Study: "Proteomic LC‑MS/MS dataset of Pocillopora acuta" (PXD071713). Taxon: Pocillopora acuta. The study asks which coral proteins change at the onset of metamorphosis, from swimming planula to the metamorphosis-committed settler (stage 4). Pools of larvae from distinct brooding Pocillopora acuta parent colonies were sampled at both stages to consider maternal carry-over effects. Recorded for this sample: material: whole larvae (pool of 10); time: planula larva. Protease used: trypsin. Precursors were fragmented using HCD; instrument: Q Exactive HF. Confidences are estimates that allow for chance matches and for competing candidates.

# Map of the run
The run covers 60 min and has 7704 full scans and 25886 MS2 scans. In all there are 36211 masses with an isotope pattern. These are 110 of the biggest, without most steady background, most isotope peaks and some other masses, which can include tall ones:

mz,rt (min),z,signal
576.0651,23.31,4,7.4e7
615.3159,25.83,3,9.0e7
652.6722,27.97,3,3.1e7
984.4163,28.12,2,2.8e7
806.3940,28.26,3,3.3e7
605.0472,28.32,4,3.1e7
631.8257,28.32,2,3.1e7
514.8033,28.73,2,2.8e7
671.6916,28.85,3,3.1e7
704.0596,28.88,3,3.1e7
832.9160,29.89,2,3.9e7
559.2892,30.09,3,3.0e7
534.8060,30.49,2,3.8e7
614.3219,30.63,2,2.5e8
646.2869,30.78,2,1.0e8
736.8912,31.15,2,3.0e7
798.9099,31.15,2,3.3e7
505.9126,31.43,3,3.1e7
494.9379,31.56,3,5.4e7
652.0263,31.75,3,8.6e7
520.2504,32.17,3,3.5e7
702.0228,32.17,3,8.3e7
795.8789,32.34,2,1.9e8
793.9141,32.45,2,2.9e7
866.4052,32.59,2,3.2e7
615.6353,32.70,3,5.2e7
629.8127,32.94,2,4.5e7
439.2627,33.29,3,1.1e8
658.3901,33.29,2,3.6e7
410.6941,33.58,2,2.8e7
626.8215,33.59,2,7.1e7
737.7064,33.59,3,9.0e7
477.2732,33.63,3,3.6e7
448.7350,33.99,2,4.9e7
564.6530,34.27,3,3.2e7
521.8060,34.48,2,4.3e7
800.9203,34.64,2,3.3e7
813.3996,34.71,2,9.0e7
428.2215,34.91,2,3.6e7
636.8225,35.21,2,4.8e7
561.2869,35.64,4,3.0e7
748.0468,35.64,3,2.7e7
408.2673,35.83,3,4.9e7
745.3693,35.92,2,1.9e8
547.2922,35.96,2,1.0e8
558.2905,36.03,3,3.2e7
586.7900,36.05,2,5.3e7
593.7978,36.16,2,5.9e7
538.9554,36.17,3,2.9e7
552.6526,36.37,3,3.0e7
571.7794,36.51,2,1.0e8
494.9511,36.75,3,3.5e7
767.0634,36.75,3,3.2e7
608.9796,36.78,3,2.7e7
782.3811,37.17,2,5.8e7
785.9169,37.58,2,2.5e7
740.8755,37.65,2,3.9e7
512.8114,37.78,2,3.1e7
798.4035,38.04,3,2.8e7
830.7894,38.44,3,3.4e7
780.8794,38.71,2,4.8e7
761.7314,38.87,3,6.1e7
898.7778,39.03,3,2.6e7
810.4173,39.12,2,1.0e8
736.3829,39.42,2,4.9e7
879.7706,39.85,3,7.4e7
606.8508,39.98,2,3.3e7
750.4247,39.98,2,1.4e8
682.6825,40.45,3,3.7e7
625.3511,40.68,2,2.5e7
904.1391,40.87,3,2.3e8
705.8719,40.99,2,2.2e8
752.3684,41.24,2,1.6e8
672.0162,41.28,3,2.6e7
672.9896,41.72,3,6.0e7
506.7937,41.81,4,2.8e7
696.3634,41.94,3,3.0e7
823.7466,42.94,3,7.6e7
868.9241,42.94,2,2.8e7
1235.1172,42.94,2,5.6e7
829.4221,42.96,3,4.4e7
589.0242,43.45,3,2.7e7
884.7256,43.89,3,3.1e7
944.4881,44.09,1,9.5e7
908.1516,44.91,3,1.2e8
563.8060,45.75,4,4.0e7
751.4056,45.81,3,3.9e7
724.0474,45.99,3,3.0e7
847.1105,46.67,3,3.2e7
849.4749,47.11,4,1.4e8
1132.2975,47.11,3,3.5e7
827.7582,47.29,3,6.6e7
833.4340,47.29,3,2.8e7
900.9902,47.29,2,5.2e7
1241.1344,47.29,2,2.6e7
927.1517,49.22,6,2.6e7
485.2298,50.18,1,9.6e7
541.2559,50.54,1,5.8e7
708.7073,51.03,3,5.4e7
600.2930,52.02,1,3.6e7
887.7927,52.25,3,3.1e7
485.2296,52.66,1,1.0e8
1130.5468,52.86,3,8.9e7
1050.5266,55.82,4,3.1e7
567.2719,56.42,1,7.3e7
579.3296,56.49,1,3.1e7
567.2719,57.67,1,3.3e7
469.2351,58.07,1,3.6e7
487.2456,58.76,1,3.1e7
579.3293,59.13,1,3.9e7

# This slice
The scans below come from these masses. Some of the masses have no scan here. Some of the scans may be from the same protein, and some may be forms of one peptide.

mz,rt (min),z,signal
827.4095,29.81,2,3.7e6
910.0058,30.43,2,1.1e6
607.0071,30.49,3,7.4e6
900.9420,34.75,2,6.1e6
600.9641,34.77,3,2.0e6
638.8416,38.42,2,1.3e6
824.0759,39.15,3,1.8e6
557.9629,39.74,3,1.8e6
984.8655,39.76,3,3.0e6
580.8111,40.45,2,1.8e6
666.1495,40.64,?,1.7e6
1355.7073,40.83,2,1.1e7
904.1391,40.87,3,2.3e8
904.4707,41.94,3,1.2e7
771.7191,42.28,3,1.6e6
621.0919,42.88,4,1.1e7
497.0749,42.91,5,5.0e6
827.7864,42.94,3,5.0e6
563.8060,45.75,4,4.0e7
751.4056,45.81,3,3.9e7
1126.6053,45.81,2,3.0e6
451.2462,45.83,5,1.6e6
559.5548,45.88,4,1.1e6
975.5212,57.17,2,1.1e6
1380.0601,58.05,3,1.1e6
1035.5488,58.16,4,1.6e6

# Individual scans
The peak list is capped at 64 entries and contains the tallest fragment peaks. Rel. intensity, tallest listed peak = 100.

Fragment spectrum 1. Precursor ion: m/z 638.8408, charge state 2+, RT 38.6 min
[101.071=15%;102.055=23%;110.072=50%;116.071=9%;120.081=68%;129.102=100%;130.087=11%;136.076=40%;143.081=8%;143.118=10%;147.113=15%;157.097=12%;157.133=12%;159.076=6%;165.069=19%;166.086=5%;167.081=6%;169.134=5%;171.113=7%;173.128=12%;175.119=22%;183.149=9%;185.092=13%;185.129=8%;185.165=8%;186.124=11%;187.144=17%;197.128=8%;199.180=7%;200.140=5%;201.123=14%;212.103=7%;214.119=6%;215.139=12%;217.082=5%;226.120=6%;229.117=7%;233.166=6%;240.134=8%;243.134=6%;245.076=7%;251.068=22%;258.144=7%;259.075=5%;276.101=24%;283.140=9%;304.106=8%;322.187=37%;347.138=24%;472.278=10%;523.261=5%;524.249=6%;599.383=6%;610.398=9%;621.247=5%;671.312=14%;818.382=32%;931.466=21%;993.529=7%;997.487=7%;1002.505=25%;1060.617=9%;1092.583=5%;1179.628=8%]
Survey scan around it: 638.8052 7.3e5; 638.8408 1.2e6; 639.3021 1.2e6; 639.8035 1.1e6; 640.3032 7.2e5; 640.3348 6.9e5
Peak assignments:
mz,ion
147.113,y1 +K
993.529,y8
1179.628,y10 +SV
185.092,b2 +PS
129.102,y1-H2O
130.087,y1-NH3
167.081,b2-H2O
157.097,a2
101.071,imm Q
102.055,imm E
120.081,imm F
Possible sequences:
1. PSVEDTLFQLK (confidence 90%)

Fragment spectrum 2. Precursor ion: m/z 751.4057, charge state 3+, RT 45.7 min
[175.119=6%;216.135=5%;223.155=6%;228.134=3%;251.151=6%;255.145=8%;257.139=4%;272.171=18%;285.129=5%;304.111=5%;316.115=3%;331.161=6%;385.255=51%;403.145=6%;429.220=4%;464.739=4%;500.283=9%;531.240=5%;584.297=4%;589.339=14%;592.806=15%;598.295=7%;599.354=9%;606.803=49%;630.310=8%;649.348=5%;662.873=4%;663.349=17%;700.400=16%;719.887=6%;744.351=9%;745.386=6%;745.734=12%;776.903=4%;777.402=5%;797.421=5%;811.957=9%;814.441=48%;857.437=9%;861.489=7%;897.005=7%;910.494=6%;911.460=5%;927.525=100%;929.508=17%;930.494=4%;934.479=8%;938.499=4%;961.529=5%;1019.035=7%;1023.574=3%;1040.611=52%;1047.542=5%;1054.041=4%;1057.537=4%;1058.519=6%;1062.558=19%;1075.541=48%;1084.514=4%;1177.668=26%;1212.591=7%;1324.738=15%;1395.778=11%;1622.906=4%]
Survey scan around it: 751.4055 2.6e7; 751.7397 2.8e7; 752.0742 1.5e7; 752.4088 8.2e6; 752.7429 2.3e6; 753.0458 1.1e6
Peak assignments:
mz,ion
175.119,y1 +R
272.171,y2 +P
385.255,y3 +I
500.283,y4 +D
599.354,y5 +V
700.400,y6 +T
814.441,y7 +N
927.525,y8 +L
1040.611,y9 +I
1177.668,y10 +H
589.339,y10++
1324.738,y11 +F
662.873,y11++
1395.778,y12 +A
1622.906,y14 +NL
811.957,y14++
861.489,y15++ +V
897.005,y16++ +A
961.529,y17++ +E
1019.035,y18++ +D
1062.558,y19++ +S
216.135,b2 +KS
331.161,b3 +D
531.240,b5 +EA
630.310,b6 +V
744.351,b7 +N
857.437,b8 +L
429.220,b8++
464.739,b9++ +A
1075.541,b10 +F
1212.591,b11 +H
606.803,b11++
663.349,b12++ +I
719.887,b13++ +L
776.903,b14++ +N
934.479,b17++ +TVD
255.145,y2-NH3
797.421,y7-NH3
910.494,y8-NH3
1023.574,y9-NH3
1054.041,y19-NH3++
1057.537,b10-H2O
1058.519,b10-NH3
598.295,b11-NH3++
1047.542,a10
745.734,prec-NH3+++
223.155,HI-CO internal
228.134,NL internal
251.151,HI internal
316.115,DEA internal
403.145,SDEA internal
777.402,b14++ isotope
Possible sequences:
1. KSDEAVNLAFHILNTVDIPR (confidence 99%)

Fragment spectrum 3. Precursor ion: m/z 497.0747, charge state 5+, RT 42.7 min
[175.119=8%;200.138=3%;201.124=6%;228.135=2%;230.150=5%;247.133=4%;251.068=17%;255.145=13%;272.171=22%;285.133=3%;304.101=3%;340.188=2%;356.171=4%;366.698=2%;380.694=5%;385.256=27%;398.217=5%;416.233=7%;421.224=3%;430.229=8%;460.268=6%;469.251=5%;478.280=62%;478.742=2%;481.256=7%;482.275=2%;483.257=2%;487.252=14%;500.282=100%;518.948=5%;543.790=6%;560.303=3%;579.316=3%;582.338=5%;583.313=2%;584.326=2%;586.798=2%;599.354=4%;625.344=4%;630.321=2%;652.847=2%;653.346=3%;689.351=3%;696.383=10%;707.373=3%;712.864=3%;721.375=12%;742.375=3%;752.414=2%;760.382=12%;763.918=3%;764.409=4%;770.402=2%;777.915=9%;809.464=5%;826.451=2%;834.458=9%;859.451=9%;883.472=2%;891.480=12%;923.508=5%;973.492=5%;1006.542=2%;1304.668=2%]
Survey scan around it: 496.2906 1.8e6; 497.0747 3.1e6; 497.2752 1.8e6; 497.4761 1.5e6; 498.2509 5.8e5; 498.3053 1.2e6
Against scan 2, this peptide measures about 229.14 Da heavier. Recurring here: that scan's y1, y2, y3, y4 and y5. Moved by the same mass, divided by the ion's charge: scan 2's b3 to 560.303 (b5 here), b5 to 760.382 (b7 here), b6 to 859.451 (b8 here), b7 to 973.492 (b9 here), b8++ to 543.790 (b10++ here).
Peak assignments:
mz,ion
175.119,y1 +R
272.171,y2 +P
385.256,y3 +I
500.282,y4 +D
599.354,y5 +V
230.150,b2 +TK
560.303,b5 +KSD
689.351,b6 +E
760.382,b7 +A
380.694,b7++
859.451,b8 +V
430.229,b8++
973.492,b9 +N
487.252,b9++
543.790,b10++ +L
579.316,b11++ +A
652.847,b12++ +F
721.375,b13++ +H
481.256,b13+++
777.915,b14++ +I
518.948,b14+++
834.458,b15++ +L
891.480,b16++ +N
255.145,y2-NH3
482.275,y4-H2O
483.257,y4-NH3
742.375,b7-H2O
421.224,b8-H2O++
478.742,b9-NH3++
712.864,b13-NH3++
200.138,NL-CO internal
201.124,TV internal
228.135,NL internal
285.133,FH internal
356.171,AFH internal
398.217,FHI internal
478.280,HILN internal
653.346,b12++ isotope
Possible sequences:
1. TKKSDEAVNLAFHILNTVDIPR (confidence 99%)

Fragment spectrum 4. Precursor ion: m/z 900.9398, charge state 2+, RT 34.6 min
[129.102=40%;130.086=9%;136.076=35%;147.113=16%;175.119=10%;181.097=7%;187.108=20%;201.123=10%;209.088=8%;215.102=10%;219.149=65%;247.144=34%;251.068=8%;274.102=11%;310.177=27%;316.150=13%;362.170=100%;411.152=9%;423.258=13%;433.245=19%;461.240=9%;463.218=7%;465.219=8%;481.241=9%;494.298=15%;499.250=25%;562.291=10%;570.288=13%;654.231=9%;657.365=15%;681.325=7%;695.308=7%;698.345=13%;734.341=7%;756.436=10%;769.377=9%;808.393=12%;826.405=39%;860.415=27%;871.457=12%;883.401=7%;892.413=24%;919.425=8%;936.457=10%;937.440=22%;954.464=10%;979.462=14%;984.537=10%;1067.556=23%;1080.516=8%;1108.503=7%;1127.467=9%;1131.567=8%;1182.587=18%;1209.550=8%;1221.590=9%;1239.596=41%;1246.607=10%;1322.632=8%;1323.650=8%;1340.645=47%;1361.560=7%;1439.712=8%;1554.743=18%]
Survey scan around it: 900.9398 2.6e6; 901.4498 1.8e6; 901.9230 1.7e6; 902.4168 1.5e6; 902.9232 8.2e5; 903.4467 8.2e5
Peak assignments:
mz,ion
499.250,y4
570.288,y5 +A
698.345,y6 +Q
769.377,y7 +A
826.405,y8 +G
954.464,y9 +Q
1067.556,y10 +L
1182.587,y11 +D
1239.596,y12 +G
1340.645,y13 +T
1554.743,y15 +DV
247.144,b2 +FV
362.170,b3 +D
461.240,b4 +V
562.291,b5 +T
734.341,b7 +GD
481.241,y4-H2O
681.325,y6-NH3
808.393,y8-H2O
936.457,y9-H2O
937.440,y9-NH3
1221.590,y12-H2O
1322.632,y13-H2O
219.149,a2
433.245,a4
187.108,VD-CO internal
201.123,VT internal
215.102,VD internal
274.102,TGD internal
316.150,DVT internal
Possible sequences:
1. FVDVTGDLQGAQAHTEL (confidence 99%)

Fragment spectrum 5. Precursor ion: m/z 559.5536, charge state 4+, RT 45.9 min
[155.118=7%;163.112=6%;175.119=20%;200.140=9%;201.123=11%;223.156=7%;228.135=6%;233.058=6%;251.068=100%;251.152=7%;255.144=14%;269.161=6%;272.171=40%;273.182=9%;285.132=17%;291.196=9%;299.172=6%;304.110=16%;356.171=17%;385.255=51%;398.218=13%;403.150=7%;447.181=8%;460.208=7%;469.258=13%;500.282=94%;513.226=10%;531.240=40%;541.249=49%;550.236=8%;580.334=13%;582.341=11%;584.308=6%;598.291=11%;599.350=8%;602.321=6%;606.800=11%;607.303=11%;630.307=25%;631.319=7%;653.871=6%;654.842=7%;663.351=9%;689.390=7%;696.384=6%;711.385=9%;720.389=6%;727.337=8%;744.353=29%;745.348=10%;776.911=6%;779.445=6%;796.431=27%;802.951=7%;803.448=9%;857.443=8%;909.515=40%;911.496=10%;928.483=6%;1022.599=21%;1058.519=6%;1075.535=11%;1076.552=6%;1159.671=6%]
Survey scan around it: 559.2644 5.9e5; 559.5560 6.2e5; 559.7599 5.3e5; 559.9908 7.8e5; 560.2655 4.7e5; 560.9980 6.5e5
Peak assignments:
mz,ion
175.119,y1 +R
272.171,y2 +P
385.255,y3 +I
500.282,y4 +D
599.350,y5 +V
803.448,y14++
460.208,b4
531.240,b5 +A
630.307,b6 +V
744.353,b7 +N
857.443,b8 +L
928.483,b9 +A
1075.535,b10 +F
606.800,b11++ +H
663.351,b12++ +I
255.144,y2-NH3
513.226,b5-H2O
727.337,b7-NH3
1058.519,b10-NH3
598.291,b11-NH3++
654.842,b12-NH3++
711.385,b13-NH3++
200.140,NL-CO internal
201.123,TV internal
223.156,HI-CO internal
228.135,NL internal
251.152,HI internal
285.132,FH internal
299.172,NLA internal
356.171,AFH internal
398.218,FHI internal
469.258,LAFH internal
607.303,b11++ isotope
Possible sequences:
1. KSDEAVNLAFHILN(-17.03)TVDIPR (confidence 25%)

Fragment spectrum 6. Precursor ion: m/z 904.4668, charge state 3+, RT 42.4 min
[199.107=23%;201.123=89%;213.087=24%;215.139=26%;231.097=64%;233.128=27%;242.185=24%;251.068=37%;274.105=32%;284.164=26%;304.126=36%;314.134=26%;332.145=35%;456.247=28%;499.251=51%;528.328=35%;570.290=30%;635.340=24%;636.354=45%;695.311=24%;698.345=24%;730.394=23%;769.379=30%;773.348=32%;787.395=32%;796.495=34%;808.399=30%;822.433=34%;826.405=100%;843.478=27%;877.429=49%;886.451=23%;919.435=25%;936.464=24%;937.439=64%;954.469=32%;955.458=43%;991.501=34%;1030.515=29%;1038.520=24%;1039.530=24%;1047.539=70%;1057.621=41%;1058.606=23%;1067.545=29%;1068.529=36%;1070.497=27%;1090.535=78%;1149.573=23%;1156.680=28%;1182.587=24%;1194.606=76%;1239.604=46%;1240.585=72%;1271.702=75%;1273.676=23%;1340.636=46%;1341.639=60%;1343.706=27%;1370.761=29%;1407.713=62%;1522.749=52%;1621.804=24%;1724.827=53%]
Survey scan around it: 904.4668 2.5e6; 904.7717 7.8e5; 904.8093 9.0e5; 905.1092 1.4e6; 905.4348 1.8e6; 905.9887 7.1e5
Peak assignments:
mz,ion
499.251,y4
570.290,y5 +A
698.345,y6 +Q
769.379,y7 +A
826.405,y8 +G
954.469,y9 +Q
1067.545,y10 +L
1182.587,y11 +D
1239.604,y12 +G
1340.636,y13 +T
242.185,b2 +IK
796.495,b8
1057.621,b11 +GGF
1156.680,b12 +V
1271.702,b13 +D
636.354,b13++
1370.761,b14 +V
822.433,b17++ +TGD
808.399,y8-H2O
936.464,y9-H2O
937.439,y9-NH3
274.105,TGD internal
1341.639,y13 isotope
Possible sequences:
1. IKVGSPTIGGFVDVTGDLQGAQAHTEL at M+1 (confidence 75%)
2. IKVGSPTIGGFVDVTGDLQ(+0.98)GAQAHTEL (confidence 10%)
The extra dalton could be deamidation or an isotope peak.

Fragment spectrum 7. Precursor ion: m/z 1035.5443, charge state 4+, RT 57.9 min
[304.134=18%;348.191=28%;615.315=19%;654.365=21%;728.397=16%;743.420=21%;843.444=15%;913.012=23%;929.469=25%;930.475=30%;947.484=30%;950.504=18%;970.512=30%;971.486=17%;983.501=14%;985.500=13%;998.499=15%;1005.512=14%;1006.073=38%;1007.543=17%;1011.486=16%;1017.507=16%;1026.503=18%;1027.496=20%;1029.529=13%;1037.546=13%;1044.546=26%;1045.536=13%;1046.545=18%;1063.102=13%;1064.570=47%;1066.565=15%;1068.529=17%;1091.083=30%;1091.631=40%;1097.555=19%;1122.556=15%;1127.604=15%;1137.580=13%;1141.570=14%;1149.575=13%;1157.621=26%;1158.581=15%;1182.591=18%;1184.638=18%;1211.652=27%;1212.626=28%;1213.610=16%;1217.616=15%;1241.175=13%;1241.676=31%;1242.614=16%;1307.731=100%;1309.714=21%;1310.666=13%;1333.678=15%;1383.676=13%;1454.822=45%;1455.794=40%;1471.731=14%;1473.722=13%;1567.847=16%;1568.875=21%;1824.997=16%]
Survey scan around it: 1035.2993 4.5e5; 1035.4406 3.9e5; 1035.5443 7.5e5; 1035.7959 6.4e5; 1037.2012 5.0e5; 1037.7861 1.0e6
Peak assignments:
mz,ion
1307.731,y11
654.365,y11++
1454.822,y12 +F
1824.997,y16
913.012,y16++
1006.073,y18++ +SV
1241.175,y23++
970.512,y28+++
348.191,b3 +IAY
947.484,b9
1044.546,b10 +P
1157.621,b11 +I
1471.731,b15
615.315,b6-NH3
728.397,b7-NH3
929.469,b9-H2O
930.475,b9-NH3
1027.496,b10-NH3
1211.652,b12-NH3
1241.676,y23++ isotope
Possible sequences:
1. IAYLNGLDSPIAGADGQNDAGLSVGSLLFPLFSKYQTVPK at M+2 (confidence 80%)
2. IAYLNGLDSPIAGADGQN(+0.98)DAGLSVGSLLFPLFSKYQTVPK at M+1 (confidence 5%)
The extra dalton could be deamidation or an isotope peak.

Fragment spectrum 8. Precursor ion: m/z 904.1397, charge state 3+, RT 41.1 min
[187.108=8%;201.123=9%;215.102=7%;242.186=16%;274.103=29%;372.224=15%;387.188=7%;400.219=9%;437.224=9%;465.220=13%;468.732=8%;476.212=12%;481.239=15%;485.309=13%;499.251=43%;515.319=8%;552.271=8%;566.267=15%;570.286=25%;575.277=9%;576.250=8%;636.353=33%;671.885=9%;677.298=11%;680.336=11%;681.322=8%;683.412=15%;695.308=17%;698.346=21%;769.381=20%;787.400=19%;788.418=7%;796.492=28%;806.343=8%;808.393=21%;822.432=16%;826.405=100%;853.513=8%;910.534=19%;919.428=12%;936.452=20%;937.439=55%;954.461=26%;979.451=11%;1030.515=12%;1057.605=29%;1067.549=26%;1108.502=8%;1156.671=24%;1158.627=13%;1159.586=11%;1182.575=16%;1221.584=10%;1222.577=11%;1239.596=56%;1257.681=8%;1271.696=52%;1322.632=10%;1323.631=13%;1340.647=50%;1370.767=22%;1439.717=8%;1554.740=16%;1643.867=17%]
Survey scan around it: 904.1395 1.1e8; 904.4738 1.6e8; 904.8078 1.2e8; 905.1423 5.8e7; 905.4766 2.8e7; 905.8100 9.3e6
Compared with scan 4, this peptide measures about 909.53 Da heavier. Shared peaks include that scan's y7, y8, y9, y10, y11, y12, y13 and y15. Shifted by that mass: scan 4's b2 to 1156.671 (b12 here), b3 to 1271.696 (b13 here), b4 to 1370.767 (b14 here), b7 to 1643.867 (b17 here).
Peak assignments:
mz,ion
499.251,y4
570.286,y5 +A
698.346,y6 +Q
769.381,y7 +A
826.405,y8 +G
954.461,y9 +Q
1067.549,y10 +L
1182.575,y11 +D
1239.596,y12 +G
1340.647,y13 +T
1439.717,y14 +V
1554.740,y15 +D
242.186,b2 +IK
485.309,b5 +VGS
683.412,b7 +PT
796.492,b8 +I
853.513,b9 +G
910.534,b10 +G
1057.605,b11 +F
1156.671,b12 +V
1271.696,b13 +D
636.353,b13++
1370.767,b14 +V
1643.867,b17 +TGD
822.432,b17++
481.239,y4-H2O
552.271,y5-H2O
680.336,y6-H2O
681.322,y6-NH3
808.393,y8-H2O
936.452,y9-H2O
937.439,y9-NH3
468.732,y9-H2O++
1221.584,y12-H2O
1222.577,y12-NH3
1322.632,y13-H2O
187.108,VD-CO internal
201.123,VT internal
215.102,VD internal
274.103,TGD internal
372.224,KVGS internal
387.188,TGDL internal
1323.631,y13-H2O isotope
Possible sequences:
1. IKVGSPTIGGFVDVTGDLQGAQAHTEL (confidence 99%)

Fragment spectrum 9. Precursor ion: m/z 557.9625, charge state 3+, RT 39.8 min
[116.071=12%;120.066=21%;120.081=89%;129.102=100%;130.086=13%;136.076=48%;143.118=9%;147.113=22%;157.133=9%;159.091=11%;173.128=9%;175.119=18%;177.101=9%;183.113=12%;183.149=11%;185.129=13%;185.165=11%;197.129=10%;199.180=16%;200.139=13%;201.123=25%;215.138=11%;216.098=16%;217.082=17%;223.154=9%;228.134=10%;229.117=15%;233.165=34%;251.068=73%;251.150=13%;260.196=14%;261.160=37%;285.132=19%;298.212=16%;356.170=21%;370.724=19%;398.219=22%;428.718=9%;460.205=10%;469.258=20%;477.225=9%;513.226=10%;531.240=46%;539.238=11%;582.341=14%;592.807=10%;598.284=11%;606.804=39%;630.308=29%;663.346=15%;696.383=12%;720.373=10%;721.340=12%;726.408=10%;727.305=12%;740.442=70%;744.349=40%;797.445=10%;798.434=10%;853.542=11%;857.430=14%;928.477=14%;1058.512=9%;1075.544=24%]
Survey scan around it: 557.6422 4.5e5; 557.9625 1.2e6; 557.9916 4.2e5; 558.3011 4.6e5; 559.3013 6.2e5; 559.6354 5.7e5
Compared with scan 2, this peptide measures about 580.33 Da lighter. The peaks in common include that scan's b5, b6, b7, b8, b10, b11++ and b12++. Shifted by that mass: scan 2's y6 to 120.066 (y1 here).
Peak assignments:
mz,ion
120.066,y1 +T
460.205,b4
531.240,b5 +A
630.308,b6 +V
744.349,b7 +N
857.430,b8 +L
928.477,b9 +A
1075.544,b10 +F
606.804,b11++ +H
663.346,b12++ +I
216.098,y2-H2O
217.082,y2-NH3
720.373,y13-NH3++
513.226,b5-H2O
1058.512,b10-NH3
598.284,b11-NH3++
356.170,AFH internal
398.219,FHI internal
469.258,LAFH internal
120.081,imm F
Possible sequences:
1. KSDEAVNLAFHILNT (confidence 99%)

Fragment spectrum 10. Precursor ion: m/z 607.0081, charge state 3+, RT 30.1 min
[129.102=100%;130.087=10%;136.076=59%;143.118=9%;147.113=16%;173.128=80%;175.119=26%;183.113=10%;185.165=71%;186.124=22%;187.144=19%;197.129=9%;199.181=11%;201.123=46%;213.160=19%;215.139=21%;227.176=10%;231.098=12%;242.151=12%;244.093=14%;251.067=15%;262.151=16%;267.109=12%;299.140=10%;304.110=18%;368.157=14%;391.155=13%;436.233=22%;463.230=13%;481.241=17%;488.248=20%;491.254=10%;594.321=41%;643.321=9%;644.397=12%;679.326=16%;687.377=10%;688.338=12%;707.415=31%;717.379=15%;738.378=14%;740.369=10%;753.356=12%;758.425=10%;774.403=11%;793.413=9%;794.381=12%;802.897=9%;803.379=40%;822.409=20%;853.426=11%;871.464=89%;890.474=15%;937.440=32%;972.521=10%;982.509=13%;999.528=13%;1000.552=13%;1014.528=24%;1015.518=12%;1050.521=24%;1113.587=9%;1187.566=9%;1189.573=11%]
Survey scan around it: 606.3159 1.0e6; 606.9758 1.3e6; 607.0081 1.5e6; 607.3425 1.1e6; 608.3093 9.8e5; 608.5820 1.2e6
Peak assignments:
mz,ion
175.119,y1 +R
262.151,y2 +S
488.248,y4 +PE
687.377,y6 +AK
774.403,y7 +S
871.464,y8 +P
436.233,y8++
999.528,y9 +Q
267.109,b2 +(+42.01)-SH
368.157,b3 +T
481.241,b4 +I
594.321,b5 +L
707.415,b6 +L
982.509,y9-NH3
491.254,y9-H2O++
463.230,b4-H2O
Possible sequences:
1. (+42.01)-SHTILLIQPSAKPESR (confidence 99%)

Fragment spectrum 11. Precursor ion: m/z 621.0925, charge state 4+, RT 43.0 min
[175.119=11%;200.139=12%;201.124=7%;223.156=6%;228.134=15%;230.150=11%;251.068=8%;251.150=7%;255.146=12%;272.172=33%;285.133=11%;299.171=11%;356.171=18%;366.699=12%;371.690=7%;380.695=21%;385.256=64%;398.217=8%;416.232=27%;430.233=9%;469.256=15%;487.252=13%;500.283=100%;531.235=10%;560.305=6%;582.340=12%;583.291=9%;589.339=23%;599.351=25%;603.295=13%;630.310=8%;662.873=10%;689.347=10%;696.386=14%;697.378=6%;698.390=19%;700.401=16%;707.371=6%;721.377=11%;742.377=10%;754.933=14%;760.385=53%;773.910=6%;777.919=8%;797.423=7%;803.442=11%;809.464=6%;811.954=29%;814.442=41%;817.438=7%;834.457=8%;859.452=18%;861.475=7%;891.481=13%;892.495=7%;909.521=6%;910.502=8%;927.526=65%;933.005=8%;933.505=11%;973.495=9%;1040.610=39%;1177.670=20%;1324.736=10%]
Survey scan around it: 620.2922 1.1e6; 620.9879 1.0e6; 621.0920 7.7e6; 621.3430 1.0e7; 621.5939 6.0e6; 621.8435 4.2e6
The same neutral mass as scan 3, at another charge and at about the same time. The peaks in common include that scan's b14++, b15++, b16++, y1, y2, y3, y4 and y5.
Peak assignments:
mz,ion
175.119,y1 +R
272.172,y2 +P
385.256,y3 +I
500.283,y4 +D
599.351,y5 +V
700.401,y6 +T
814.442,y7 +N
927.526,y8 +L
1040.610,y9 +I
1177.670,y10 +H
589.339,y10++
1324.736,y11 +F
662.873,y11++
698.390,y12++ +A
754.933,y13++ +L
811.954,y14++ +N
230.150,b2 +TK
560.305,b5 +KSD
689.347,b6 +E
760.385,b7 +A
380.695,b7++
859.452,b8 +V
430.233,b8++
973.495,b9 +N
487.252,b9++
721.377,b13++
777.919,b14++ +I
834.457,b15++ +L
891.481,b16++ +N
255.146,y2-NH3
909.521,y8-H2O
910.502,y8-NH3
803.442,y14-NH3++
742.377,b7-H2O
371.690,b7-H2O++
933.005,b17-H2O++
200.139,NL-CO internal
201.124,TV internal
223.156,HI-CO internal
228.134,NL internal
251.150,HI internal
285.133,FH internal
299.171,NLA internal
356.171,AFH internal
398.217,FHI internal
469.256,LAFH internal
933.505,b17-H2O++ isotope
Possible sequences:
1. TKKSDEAVNLAFHILNTVDIPR (confidence 99%)

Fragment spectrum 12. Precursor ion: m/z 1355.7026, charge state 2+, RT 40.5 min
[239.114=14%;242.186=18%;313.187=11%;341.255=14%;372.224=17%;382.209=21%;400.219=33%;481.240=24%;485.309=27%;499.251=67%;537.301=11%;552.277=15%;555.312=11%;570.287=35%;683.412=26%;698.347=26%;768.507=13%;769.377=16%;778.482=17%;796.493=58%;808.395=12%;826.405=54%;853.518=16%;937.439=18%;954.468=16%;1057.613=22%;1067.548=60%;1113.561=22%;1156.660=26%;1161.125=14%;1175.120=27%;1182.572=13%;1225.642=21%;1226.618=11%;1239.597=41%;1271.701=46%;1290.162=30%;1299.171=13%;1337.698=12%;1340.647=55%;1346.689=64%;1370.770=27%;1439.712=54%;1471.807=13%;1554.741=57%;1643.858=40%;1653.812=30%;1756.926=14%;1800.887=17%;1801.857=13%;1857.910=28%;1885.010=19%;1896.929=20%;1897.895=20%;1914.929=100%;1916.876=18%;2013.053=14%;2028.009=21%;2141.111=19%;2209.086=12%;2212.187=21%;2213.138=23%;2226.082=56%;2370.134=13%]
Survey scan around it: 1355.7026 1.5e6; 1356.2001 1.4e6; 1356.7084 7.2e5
Same neutral mass as scan 8, at another charge. The peaks in common include scan 8's y8, y9, y10, y11, y12, y13, y14 and y15.
Peak assignments:
mz,ion
499.251,y4
570.287,y5 +A
698.347,y6 +Q
769.377,y7 +A
826.405,y8 +G
954.468,y9 +Q
1067.548,y10 +L
1182.572,y11 +D
1239.597,y12 +G
1340.647,y13 +T
1439.712,y14 +V
1554.741,y15 +D
1653.812,y16 +V
1800.887,y17 +F
1857.910,y18 +G
1914.929,y19 +G
2028.009,y20 +I
2226.082,y22 +PT
1113.561,y22++
2370.134,y24 +GS
1299.171,y26++ +KV
242.186,b2 +IK
341.255,b3 +V
485.309,b5 +GS
683.412,b7 +PT
796.493,b8 +I
853.518,b9 +G
1057.613,b11 +GF
1156.660,b12 +V
1271.701,b13 +D
1370.770,b14 +V
1471.807,b15 +T
1643.858,b17 +GD
1756.926,b18 +L
1885.010,b19 +Q
2013.053,b21 +GA
2141.111,b22 +Q
2212.187,b23 +A
1175.120,b24++ +H
1225.642,b25++ +T
1290.162,b26++ +E
481.240,y4-H2O
552.277,y5-H2O
808.395,y8-H2O
937.439,y9-NH3
1896.929,y19-H2O
1897.895,y19-NH3
2209.086,y22-NH3
1226.618,y25-NH3++
778.482,b8-H2O
1346.689,prec-H2O++
239.114,HT internal
372.224,KVGS internal
Possible sequences:
1. IKVGSPTIGGFVDVTGDLQGAQAHTEL (confidence 99%)

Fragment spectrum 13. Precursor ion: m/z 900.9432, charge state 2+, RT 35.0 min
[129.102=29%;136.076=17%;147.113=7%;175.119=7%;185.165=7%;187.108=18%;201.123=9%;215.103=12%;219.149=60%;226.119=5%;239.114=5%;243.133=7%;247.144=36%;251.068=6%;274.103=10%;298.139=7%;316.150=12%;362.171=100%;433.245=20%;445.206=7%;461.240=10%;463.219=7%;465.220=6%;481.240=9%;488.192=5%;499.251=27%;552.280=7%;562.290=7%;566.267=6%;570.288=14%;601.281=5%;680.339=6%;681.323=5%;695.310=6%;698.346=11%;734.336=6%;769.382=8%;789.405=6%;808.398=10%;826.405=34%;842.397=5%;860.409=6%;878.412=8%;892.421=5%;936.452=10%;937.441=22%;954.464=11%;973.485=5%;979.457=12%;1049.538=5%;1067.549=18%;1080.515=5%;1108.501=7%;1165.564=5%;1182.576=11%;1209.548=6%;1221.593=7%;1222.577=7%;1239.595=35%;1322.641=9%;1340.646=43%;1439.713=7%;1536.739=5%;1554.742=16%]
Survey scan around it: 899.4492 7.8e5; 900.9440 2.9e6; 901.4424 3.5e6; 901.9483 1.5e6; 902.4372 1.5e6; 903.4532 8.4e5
The same precursor as scan 4 and at about the same time. Recurring here: that scan's y7, y8, y9, y10, y11, y12, y13 and y15.
Peak assignments:
mz,ion
499.251,y4
570.288,y5 +A
698.346,y6 +Q
769.382,y7 +A
826.405,y8 +G
954.464,y9 +Q
1067.549,y10 +L
1182.576,y11 +D
1239.595,y12 +G
1340.646,y13 +T
1554.742,y15 +DV
247.144,b2 +FV
362.171,b3 +D
461.240,b4 +V
562.290,b5 +T
734.336,b7 +GD
243.133,y2-H2O
481.240,y4-H2O
552.280,y5-H2O
680.339,y6-H2O
681.323,y6-NH3
808.398,y8-H2O
936.452,y9-H2O
937.441,y9-NH3
1049.538,y10-H2O
1221.593,y12-H2O
1222.577,y12-NH3
1322.641,y13-H2O
1536.739,y15-H2O
219.149,a2
433.245,a4
892.421,prec-NH3++
187.108,VD-CO internal
201.123,VT internal
215.103,VD internal
239.114,HT internal
274.103,TGD internal
298.139,DVT-H2O internal
316.150,DVT internal
Possible sequences:
1. FVDVTGDLQGAQAHTEL (confidence 99%)

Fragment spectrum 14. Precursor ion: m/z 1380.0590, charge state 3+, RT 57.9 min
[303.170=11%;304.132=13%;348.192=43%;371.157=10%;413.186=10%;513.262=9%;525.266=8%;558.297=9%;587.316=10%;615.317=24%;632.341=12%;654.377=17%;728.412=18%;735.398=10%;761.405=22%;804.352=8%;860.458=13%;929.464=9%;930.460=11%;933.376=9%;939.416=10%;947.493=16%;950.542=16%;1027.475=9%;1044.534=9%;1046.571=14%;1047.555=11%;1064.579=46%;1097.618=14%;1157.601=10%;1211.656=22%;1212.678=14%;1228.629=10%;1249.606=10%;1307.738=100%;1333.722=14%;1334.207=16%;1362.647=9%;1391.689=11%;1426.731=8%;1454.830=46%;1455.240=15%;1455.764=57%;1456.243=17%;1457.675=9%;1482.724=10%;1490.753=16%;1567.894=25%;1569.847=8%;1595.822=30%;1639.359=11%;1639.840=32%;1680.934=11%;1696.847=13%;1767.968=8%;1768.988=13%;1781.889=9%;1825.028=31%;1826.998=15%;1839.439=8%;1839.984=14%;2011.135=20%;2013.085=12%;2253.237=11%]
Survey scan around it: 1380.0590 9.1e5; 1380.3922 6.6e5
Peak assignments:
mz,ion
735.398,y6
950.542,y8 +SK
1097.618,y9 +F
1307.738,y11 +PL
654.377,y11++
1454.830,y12 +F
1567.894,y13 +L
1825.028,y16 +GSL
2011.135,y18 +SV
1333.722,y25++
1426.731,y27++ +AD
1455.240,y28++ +G
1490.753,y29++ +A
1595.822,y31++ +PI
1639.359,y32++ +S
1696.847,y33++ +D
348.192,b3 +IAY
632.341,b6 +LNG
860.458,b8 +LD
947.493,b9 +S
1044.534,b10 +P
1157.601,b11 +I
558.297,b5-NH3
615.317,b6-NH3
929.464,b9-H2O
930.460,b9-NH3
525.266,PIAGAD internal
Possible sequences:
1. IAYLNGLDSPIAGADGQNDAGLSVGSLLFPLFSKYQTVPK at M+1 (confidence 90%)

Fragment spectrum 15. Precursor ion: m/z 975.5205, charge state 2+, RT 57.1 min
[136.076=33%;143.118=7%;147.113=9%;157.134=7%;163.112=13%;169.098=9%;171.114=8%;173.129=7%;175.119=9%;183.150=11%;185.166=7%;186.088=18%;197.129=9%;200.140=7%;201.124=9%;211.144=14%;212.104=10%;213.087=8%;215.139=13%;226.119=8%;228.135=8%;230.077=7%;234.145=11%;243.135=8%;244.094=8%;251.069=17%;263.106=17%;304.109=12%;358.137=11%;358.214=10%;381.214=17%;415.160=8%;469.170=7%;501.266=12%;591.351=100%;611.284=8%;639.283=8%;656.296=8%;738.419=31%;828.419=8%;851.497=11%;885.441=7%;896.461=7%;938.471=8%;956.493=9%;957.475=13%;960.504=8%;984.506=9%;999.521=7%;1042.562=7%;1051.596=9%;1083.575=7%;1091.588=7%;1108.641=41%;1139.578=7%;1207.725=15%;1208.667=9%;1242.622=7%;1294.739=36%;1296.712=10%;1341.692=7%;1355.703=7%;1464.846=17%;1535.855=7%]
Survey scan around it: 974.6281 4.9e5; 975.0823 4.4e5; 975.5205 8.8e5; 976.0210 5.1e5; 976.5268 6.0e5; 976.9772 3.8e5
Peak assignments:
mz,ion
147.113,y1 +K
234.145,y2 +S
381.214,y3 +F
591.351,y5 +PL
738.419,y6 +F
851.497,y7 +L
1108.641,y10 +GSL
1207.725,y11 +V
1294.739,y12 +S
1464.846,y14 +GL
186.088,b2 +GQ
415.160,b4 +ND
656.296,b7 +AGL
469.170,b5-NH3
639.283,b7-NH3
1341.692,b14-H2O
143.118,GL-CO internal
171.114,GL internal
173.129,LS-CO internal
183.150,PL-CO internal
201.124,LS internal
211.144,PL internal
230.077,ND internal
244.094,DAG internal
358.137,QND internal
358.214,LFP internal
Possible sequences:
1. GQNDAGLSVGSLLFPLFSK (confidence 99%)

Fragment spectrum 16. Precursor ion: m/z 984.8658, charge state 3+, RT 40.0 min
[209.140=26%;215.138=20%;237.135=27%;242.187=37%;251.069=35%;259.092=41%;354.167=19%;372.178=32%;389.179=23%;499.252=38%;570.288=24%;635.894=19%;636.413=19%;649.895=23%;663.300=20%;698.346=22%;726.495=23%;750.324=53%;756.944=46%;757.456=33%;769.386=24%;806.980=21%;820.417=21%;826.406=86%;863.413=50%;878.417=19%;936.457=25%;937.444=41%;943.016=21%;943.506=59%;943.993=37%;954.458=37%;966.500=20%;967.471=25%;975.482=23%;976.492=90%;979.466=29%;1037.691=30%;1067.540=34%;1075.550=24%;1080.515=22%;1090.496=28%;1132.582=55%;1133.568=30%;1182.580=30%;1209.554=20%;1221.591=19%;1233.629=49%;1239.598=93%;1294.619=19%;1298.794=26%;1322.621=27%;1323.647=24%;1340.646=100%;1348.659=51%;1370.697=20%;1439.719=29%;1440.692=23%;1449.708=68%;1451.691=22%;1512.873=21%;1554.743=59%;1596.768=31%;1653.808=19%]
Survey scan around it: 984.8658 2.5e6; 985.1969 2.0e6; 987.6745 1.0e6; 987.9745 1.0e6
Peak assignments:
mz,ion
499.252,y4
570.288,y5 +A
698.346,y6 +Q
769.386,y7 +A
826.406,y8 +G
954.458,y9 +Q
1067.540,y10 +L
1182.580,y11 +D
1239.598,y12 +G
1340.646,y13 +T
1439.719,y14 +V
1554.743,y15 +D
1653.808,y16 +V
242.187,b2 +LK
726.495,b7
1298.794,b13
649.895,b13++
1512.873,b15 +VD
756.944,b15++
943.016,b19++
936.457,y9-H2O
937.444,y9-NH3
1221.591,y12-H2O
1322.621,y13-H2O
215.138,TI internal
Possible sequences:
1. LKIKVGSPTIGGFVDVTGDLQGAQAHTEL at M+1 (confidence 99%)

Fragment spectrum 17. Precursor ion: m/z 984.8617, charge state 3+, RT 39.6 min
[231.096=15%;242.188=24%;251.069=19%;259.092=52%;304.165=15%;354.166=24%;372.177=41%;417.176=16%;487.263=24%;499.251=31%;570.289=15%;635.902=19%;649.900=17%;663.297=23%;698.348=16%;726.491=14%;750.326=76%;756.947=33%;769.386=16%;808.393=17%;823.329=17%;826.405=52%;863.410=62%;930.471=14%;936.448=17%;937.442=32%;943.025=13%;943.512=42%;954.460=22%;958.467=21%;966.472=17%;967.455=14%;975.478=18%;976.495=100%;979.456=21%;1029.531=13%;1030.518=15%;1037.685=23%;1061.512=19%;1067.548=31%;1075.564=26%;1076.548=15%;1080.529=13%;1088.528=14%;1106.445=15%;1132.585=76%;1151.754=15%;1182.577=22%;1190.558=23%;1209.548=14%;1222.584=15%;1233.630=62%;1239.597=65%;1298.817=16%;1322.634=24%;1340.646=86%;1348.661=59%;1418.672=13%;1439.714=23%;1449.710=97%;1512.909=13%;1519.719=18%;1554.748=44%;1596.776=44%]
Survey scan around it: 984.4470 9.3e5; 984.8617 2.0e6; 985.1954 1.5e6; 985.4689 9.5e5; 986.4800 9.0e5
Peak assignments:
mz,ion
499.251,y4
570.289,y5 +A
698.348,y6 +Q
769.386,y7 +A
826.405,y8 +G
954.460,y9 +Q
1067.548,y10 +L
1182.577,y11 +D
1239.597,y12 +G
1340.646,y13 +T
1439.714,y14 +V
1554.748,y15 +D
242.188,b2 +LK
726.491,b7
1037.685,b10 +PTI
649.900,b13++ +GGF
756.947,b15++ +VD
943.025,b19++
808.393,y8-H2O
936.448,y9-H2O
937.442,y9-NH3
1222.584,y12-NH3
1322.634,y13-H2O
304.165,GFV internal
Possible sequences:
1. LKIKVGSPTIGGFVDVTGDLQGAQAHTEL at M+1 (confidence 99%)

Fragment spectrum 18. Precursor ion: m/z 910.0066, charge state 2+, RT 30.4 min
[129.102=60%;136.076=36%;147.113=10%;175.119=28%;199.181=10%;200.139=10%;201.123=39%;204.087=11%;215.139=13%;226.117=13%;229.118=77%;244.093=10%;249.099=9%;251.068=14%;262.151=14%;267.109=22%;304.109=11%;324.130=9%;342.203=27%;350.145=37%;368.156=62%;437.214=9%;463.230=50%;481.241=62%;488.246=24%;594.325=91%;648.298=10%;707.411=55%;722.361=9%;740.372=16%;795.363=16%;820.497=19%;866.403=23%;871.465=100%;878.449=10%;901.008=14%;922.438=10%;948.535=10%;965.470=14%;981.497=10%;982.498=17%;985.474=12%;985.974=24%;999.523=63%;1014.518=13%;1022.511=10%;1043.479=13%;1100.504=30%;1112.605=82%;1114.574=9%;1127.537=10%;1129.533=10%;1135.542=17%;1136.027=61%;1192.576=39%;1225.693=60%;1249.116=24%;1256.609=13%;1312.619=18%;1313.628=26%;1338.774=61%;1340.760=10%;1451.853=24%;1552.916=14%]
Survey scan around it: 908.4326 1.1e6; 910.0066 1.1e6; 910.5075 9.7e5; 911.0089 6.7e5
Same neutral mass as scan 10, at another charge and at about the same time. Shared peaks include scan 10's b4, b5, b6, y1, y2, y4, y8 and y9.
Peak assignments:
mz,ion
175.119,y1 +R
262.151,y2 +S
488.246,y4 +PE
871.465,y8
999.523,y9 +Q
1112.605,y10 +I
1225.693,y11 +L
1338.774,y12 +L
1451.853,y13 +I
1552.916,y14 +T
267.109,b2 +(+42.01)-SH
368.156,b3 +T
481.241,b4 +I
594.325,b5 +L
707.411,b6 +L
820.497,b7 +I
982.498,y9-NH3
249.099,b2-H2O
350.145,b3-H2O
463.230,b4-H2O
901.008,prec-H2O++
200.139,AK internal
215.139,TI internal
226.117,QP internal
Possible sequences:
1. (+42.01)-SHTILLIQPSAKPESR (confidence 99%)

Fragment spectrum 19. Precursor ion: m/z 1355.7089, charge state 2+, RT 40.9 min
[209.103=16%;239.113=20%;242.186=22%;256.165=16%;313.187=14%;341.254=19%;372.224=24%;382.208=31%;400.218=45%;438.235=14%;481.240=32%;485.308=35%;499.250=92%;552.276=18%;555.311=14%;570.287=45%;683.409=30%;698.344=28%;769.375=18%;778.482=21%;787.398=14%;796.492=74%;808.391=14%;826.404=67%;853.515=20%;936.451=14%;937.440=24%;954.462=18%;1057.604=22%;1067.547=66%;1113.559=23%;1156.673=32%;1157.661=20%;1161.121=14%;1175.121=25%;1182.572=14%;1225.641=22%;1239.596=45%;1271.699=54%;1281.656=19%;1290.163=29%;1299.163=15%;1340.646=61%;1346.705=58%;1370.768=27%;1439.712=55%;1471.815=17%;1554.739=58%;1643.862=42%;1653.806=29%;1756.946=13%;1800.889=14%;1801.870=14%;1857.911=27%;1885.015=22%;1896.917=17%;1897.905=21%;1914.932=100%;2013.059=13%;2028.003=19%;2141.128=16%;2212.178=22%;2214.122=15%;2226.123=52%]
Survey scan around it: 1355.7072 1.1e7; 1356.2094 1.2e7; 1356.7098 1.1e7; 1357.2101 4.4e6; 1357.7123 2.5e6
The same neutral mass as scan 8, in a different charge state and at about the same time. Recurring here: that scan's y8, y9, y10, y11, y12, y13, y14 and y15.
Peak assignments:
mz,ion
499.250,y4
570.287,y5 +A
698.344,y6 +Q
769.375,y7 +A
826.404,y8 +G
954.462,y9 +Q
1067.547,y10 +L
1182.572,y11 +D
1239.596,y12 +G
1340.646,y13 +T
1439.712,y14 +V
1554.739,y15 +D
1653.806,y16 +V
1800.889,y17 +F
1857.911,y18 +G
1914.932,y19 +G
2028.003,y20 +I
2226.123,y22 +PT
1113.559,y22++
1299.163,y26++
242.186,b2 +IK
341.254,b3 +V
485.308,b5 +GS
683.409,b7 +PT
796.492,b8 +I
853.515,b9 +G
1057.604,b11 +GF
1156.673,b12 +V
1271.699,b13 +D
1370.768,b14 +V
1471.815,b15 +T
1643.862,b17 +GD
1756.946,b18 +L
1885.015,b19 +Q
2013.059,b21 +GA
2141.128,b22 +Q
2212.178,b23 +A
1175.121,b24++ +H
1225.641,b25++ +T
1290.163,b26++ +E
481.240,y4-H2O
552.276,y5-H2O
808.391,y8-H2O
936.451,y9-H2O
937.440,y9-NH3
1896.917,y19-H2O
1897.905,y19-NH3
778.482,b8-H2O
1281.656,b26-NH3++
1346.705,prec-H2O++
209.103,AH internal
239.113,HT internal
372.224,KVGS internal
Possible sequences:
1. IKVGSPTIGGFVDVTGDLQGAQAHTEL (confidence 99%)

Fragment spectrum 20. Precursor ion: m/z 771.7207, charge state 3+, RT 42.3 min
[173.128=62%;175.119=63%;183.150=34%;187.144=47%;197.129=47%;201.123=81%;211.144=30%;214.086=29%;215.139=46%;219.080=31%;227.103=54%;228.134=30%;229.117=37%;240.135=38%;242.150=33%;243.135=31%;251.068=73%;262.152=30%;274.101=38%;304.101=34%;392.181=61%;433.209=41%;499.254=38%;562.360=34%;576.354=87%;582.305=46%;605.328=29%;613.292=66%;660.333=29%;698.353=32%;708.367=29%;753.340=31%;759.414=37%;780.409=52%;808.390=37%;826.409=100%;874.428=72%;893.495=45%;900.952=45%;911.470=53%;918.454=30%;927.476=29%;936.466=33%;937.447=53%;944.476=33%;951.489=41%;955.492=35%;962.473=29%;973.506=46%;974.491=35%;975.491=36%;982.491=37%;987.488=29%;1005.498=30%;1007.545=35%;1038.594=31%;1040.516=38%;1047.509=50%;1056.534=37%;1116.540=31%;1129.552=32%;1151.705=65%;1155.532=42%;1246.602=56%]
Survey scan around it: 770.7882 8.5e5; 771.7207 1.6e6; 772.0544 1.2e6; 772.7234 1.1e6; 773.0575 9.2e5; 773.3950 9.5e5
Relative to scan 12, this peptide measures about 397.25 Da lighter. Shared peaks include scan 12's y4, y6 and y8. Shifted by that mass: scan 12's b12 to 759.414 (b8 here), b14 to 973.506 (b10 here), b17 to 1246.602 (b13 here).
Peak assignments:
mz,ion
499.254,y4
698.353,y6 +QA
826.409,y8 +GA
900.952,y17++
660.333,b7
759.414,b8 +V
874.428,b9 +D
973.506,b10 +V
1246.602,b13 +TGD
243.135,y2-H2O
808.390,y8-H2O
936.466,y9-H2O
937.447,y9-NH3
1005.498,y20-H2O++
955.492,b10-H2O
1056.534,b11-H2O
228.134,IGG internal
Possible sequences:
1. SPTIGGFVDVTGDLQGAQAHTEL (confidence 90%)

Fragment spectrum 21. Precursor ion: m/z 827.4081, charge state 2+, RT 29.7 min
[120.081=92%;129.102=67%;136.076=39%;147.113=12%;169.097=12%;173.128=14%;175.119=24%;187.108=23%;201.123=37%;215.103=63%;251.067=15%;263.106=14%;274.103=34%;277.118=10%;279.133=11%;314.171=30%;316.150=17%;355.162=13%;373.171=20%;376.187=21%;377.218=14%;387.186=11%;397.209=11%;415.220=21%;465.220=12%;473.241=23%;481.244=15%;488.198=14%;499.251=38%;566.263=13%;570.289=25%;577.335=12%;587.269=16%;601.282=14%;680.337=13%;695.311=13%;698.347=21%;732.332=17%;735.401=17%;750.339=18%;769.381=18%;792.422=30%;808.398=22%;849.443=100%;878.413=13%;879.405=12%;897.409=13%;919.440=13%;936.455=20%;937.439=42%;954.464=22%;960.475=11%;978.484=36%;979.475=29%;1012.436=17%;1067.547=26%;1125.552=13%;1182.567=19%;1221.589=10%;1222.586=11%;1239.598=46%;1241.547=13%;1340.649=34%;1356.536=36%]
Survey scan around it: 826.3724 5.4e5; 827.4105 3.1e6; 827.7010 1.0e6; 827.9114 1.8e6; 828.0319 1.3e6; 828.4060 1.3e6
Compared with scan 4, the neutral mass is about 147.06 Da lighter. Shared peaks include scan 4's y5, y6, y7, y9, y10, y11, y12 and y13. Moved by the same mass: that scan's b3 to 215.103 (b2 here), b4 to 314.171 (b3 here), b5 to 415.220 (b4 here), b7 to 587.269 (b6 here).
Peak assignments:
mz,ion
499.251,y4
570.289,y5 +A
698.347,y6 +Q
769.381,y7 +A
954.464,y9 +QG
1067.547,y10 +L
1182.567,y11 +D
1239.598,y12 +G
1340.649,y13 +T
215.103,b2 +VD
314.171,b3 +V
415.220,b4 +T
587.269,b6 +GD
481.244,y4-H2O
680.337,y6-H2O
808.398,y8-H2O
936.455,y9-H2O
937.439,y9-NH3
1221.589,y12-H2O
397.209,b4-H2O
187.108,a2
274.103,TGD internal
316.150,DVT internal
373.171,DVTG internal
387.186,TGDL internal
1222.586,y12-H2O isotope
Possible sequences:
1. VDVTGDLQGAQAHTEL (confidence 99%)

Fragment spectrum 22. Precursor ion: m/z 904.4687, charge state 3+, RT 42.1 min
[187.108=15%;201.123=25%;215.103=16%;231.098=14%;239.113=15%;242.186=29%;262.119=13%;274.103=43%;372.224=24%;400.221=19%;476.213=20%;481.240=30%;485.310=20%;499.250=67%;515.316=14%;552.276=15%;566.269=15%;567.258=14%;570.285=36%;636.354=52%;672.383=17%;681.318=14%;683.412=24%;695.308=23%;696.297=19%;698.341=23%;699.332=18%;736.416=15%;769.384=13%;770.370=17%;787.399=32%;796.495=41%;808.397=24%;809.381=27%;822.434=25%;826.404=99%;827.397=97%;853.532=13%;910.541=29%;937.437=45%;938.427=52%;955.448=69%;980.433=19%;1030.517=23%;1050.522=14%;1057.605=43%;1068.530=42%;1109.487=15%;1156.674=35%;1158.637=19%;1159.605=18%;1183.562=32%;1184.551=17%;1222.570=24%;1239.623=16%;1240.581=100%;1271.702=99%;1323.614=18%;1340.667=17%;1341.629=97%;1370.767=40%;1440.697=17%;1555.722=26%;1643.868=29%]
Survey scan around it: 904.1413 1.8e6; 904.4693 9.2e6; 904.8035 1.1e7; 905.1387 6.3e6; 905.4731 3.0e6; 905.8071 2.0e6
Compared with scan 19, the neutral mass is about 0.98 Da heavier. Recurring here: that scan's b8, b11, b12, b13, b14, b17, y4 and y5. Shifted by that mass: scan 19's y6 to 699.332, y7 to 770.370, y8 to 827.397, y9 to 955.448, y10 to 1068.530.
Peak assignments:
mz,ion
499.250,y4
570.285,y5 +A
699.332,y6 +Q(+0.98)
770.370,y7 +A
827.397,y8 +G
955.448,y9 +Q
1068.530,y10 +L
1183.562,y11 +D
1240.581,y12 +G
1341.629,y13 +T
1440.697,y14 +V
1555.722,y15 +D
242.186,b2 +IK
485.310,b5 +VGS
683.412,b7 +PT
796.495,b8 +I
910.541,b10 +GG
1057.605,b11 +F
1156.674,b12 +V
1271.702,b13 +D
636.354,b13++
1370.767,b14 +V
736.416,b15++ +T
1643.868,b17 +GD
822.434,b17++
481.240,y4-H2O
552.276,y5-H2O
681.318,y6-H2O
809.381,y8-H2O
937.437,y9-H2O
938.427,y9-NH3
1050.522,y10-H2O
1222.570,y12-H2O
1323.614,y13-H2O
187.108,VD-CO internal
201.123,VT internal
215.103,VD internal
231.098,TE internal
239.113,HT internal
262.119,GGF internal
274.103,TGD internal
372.224,KVGS internal
Possible sequences:
1. IKVGSPTIGGFVDVTGDLQGAQ(+0.98)AHTEL (confidence 55%)
2. IKVGSPTIGGFVDVTGDLQ(+0.98)GAQAHTEL (confidence 40%)
The fragments leave the site open.

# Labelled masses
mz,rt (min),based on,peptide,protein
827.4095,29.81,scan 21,VDVTGDLQGAQAHTEL,Choloylglycine hydrolase/NAAA C-terminal domain-containing protein (A0AAU9XLW7)
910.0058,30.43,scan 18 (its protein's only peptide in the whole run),(+42.01)-SHTILLIQPSAKPESR,Enhancer of rudimentary homolog (A0A3M6TRH9) (rests on one peptide)
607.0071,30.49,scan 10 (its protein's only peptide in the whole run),(+42.01)-SHTILLIQPSAKPESR,Enhancer of rudimentary homolog (A0A3M6TRH9) (rests on one peptide)
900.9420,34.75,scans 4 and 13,FVDVTGDLQGAQAHTEL,Choloylglycine hydrolase/NAAA C-terminal domain-containing protein (A0AAU9XLW7)
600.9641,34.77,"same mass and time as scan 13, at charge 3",FVDVTGDLQGAQAHTEL,Choloylglycine hydrolase/NAAA C-terminal domain-containing protein (A0AAU9XLW7)
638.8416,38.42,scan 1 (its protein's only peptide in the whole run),PSVEDTLFQLK,Uncharacterized protein (A0A3M6V2Q3) (rests on one peptide)
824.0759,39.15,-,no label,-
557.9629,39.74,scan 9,KSDEAVNLAFHILNT,Choloylglycine hydrolase/NAAA C-terminal domain-containing protein (A0AAU9XLW7)
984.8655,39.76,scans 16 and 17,LKIKVGSPTIGGFVDVTGDLQGAQAHTEL at M+1,Choloylglycine hydrolase/NAAA C-terminal domain-containing protein (A0AAU9XLW7)
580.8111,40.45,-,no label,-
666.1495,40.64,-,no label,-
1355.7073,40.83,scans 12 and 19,IKVGSPTIGGFVDVTGDLQGAQAHTEL,Choloylglycine hydrolase/NAAA C-terminal domain-containing protein (A0AAU9XLW7)
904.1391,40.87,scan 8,IKVGSPTIGGFVDVTGDLQGAQAHTEL,Choloylglycine hydrolase/NAAA C-terminal domain-containing protein (A0AAU9XLW7)
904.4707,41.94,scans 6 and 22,IKVGSPTIGGFVDVTGDLQGAQAHTEL at M+1 (uncertain),Choloylglycine hydrolase/NAAA C-terminal domain-containing protein (A0AAU9XLW7)
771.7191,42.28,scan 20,SPTIGGFVDVTGDLQGAQAHTEL,Choloylglycine hydrolase/NAAA C-terminal domain-containing protein (A0AAU9XLW7)
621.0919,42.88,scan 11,TKKSDEAVNLAFHILNTVDIPR,Choloylglycine hydrolase/NAAA C-terminal domain-containing protein (A0AAU9XLW7)
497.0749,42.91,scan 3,TKKSDEAVNLAFHILNTVDIPR,Choloylglycine hydrolase/NAAA C-terminal domain-containing protein (A0AAU9XLW7)
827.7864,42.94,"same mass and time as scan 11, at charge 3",TKKSDEAVNLAFHILNTVDIPR,Choloylglycine hydrolase/NAAA C-terminal domain-containing protein (A0AAU9XLW7)
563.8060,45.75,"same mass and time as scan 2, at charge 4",KSDEAVNLAFHILNTVDIPR,Choloylglycine hydrolase/NAAA C-terminal domain-containing protein (A0AAU9XLW7)
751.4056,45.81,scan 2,KSDEAVNLAFHILNTVDIPR,Choloylglycine hydrolase/NAAA C-terminal domain-containing protein (A0AAU9XLW7)
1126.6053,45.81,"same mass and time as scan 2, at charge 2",KSDEAVNLAFHILNTVDIPR,Choloylglycine hydrolase/NAAA C-terminal domain-containing protein (A0AAU9XLW7)
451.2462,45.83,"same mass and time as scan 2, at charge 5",KSDEAVNLAFHILNTVDIPR,Choloylglycine hydrolase/NAAA C-terminal domain-containing protein (A0AAU9XLW7)
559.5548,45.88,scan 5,KSDEAVNLAFHILN(-17.03)TVDIPR (only a guess),"Choloylglycine hydrolase/NAAA C-terminal domain-containing protein (A0AAU9XLW7), if the peptide is right"
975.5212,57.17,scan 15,GQNDAGLSVGSLLFPLFSK,Choloylglycine hydrolase/NAAA C-terminal domain-containing protein (A0AAU9XLW7)
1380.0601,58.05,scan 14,IAYLNGLDSPIAGADGQNDAGLSVGSLLFPLFSKYQTVPK at M+1,Choloylglycine hydrolase/NAAA C-terminal domain-containing protein (A0AAU9XLW7)
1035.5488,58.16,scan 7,IAYLNGLDSPIAGADGQNDAGLSVGSLLFPLFSKYQTVPK at M+2 (uncertain),Choloylglycine hydrolase/NAAA C-terminal domain-containing protein (A0AAU9XLW7)

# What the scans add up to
- Scans 2, 3, 4, 6, 7, 8, 9, 11, 12, 13, 14, 15, 16, 17, 19, 20, 21 and 22: 10 peptides of Choloylglycine hydrolase/NAAA C-terminal domain-containing protein (PMEA_00025238, A0AAU9XLW7, Pocillopora meandrina). These scans cover residues 80-119, 269-290 and 342-370 of its 370 residues. Scan 5 may belong here too.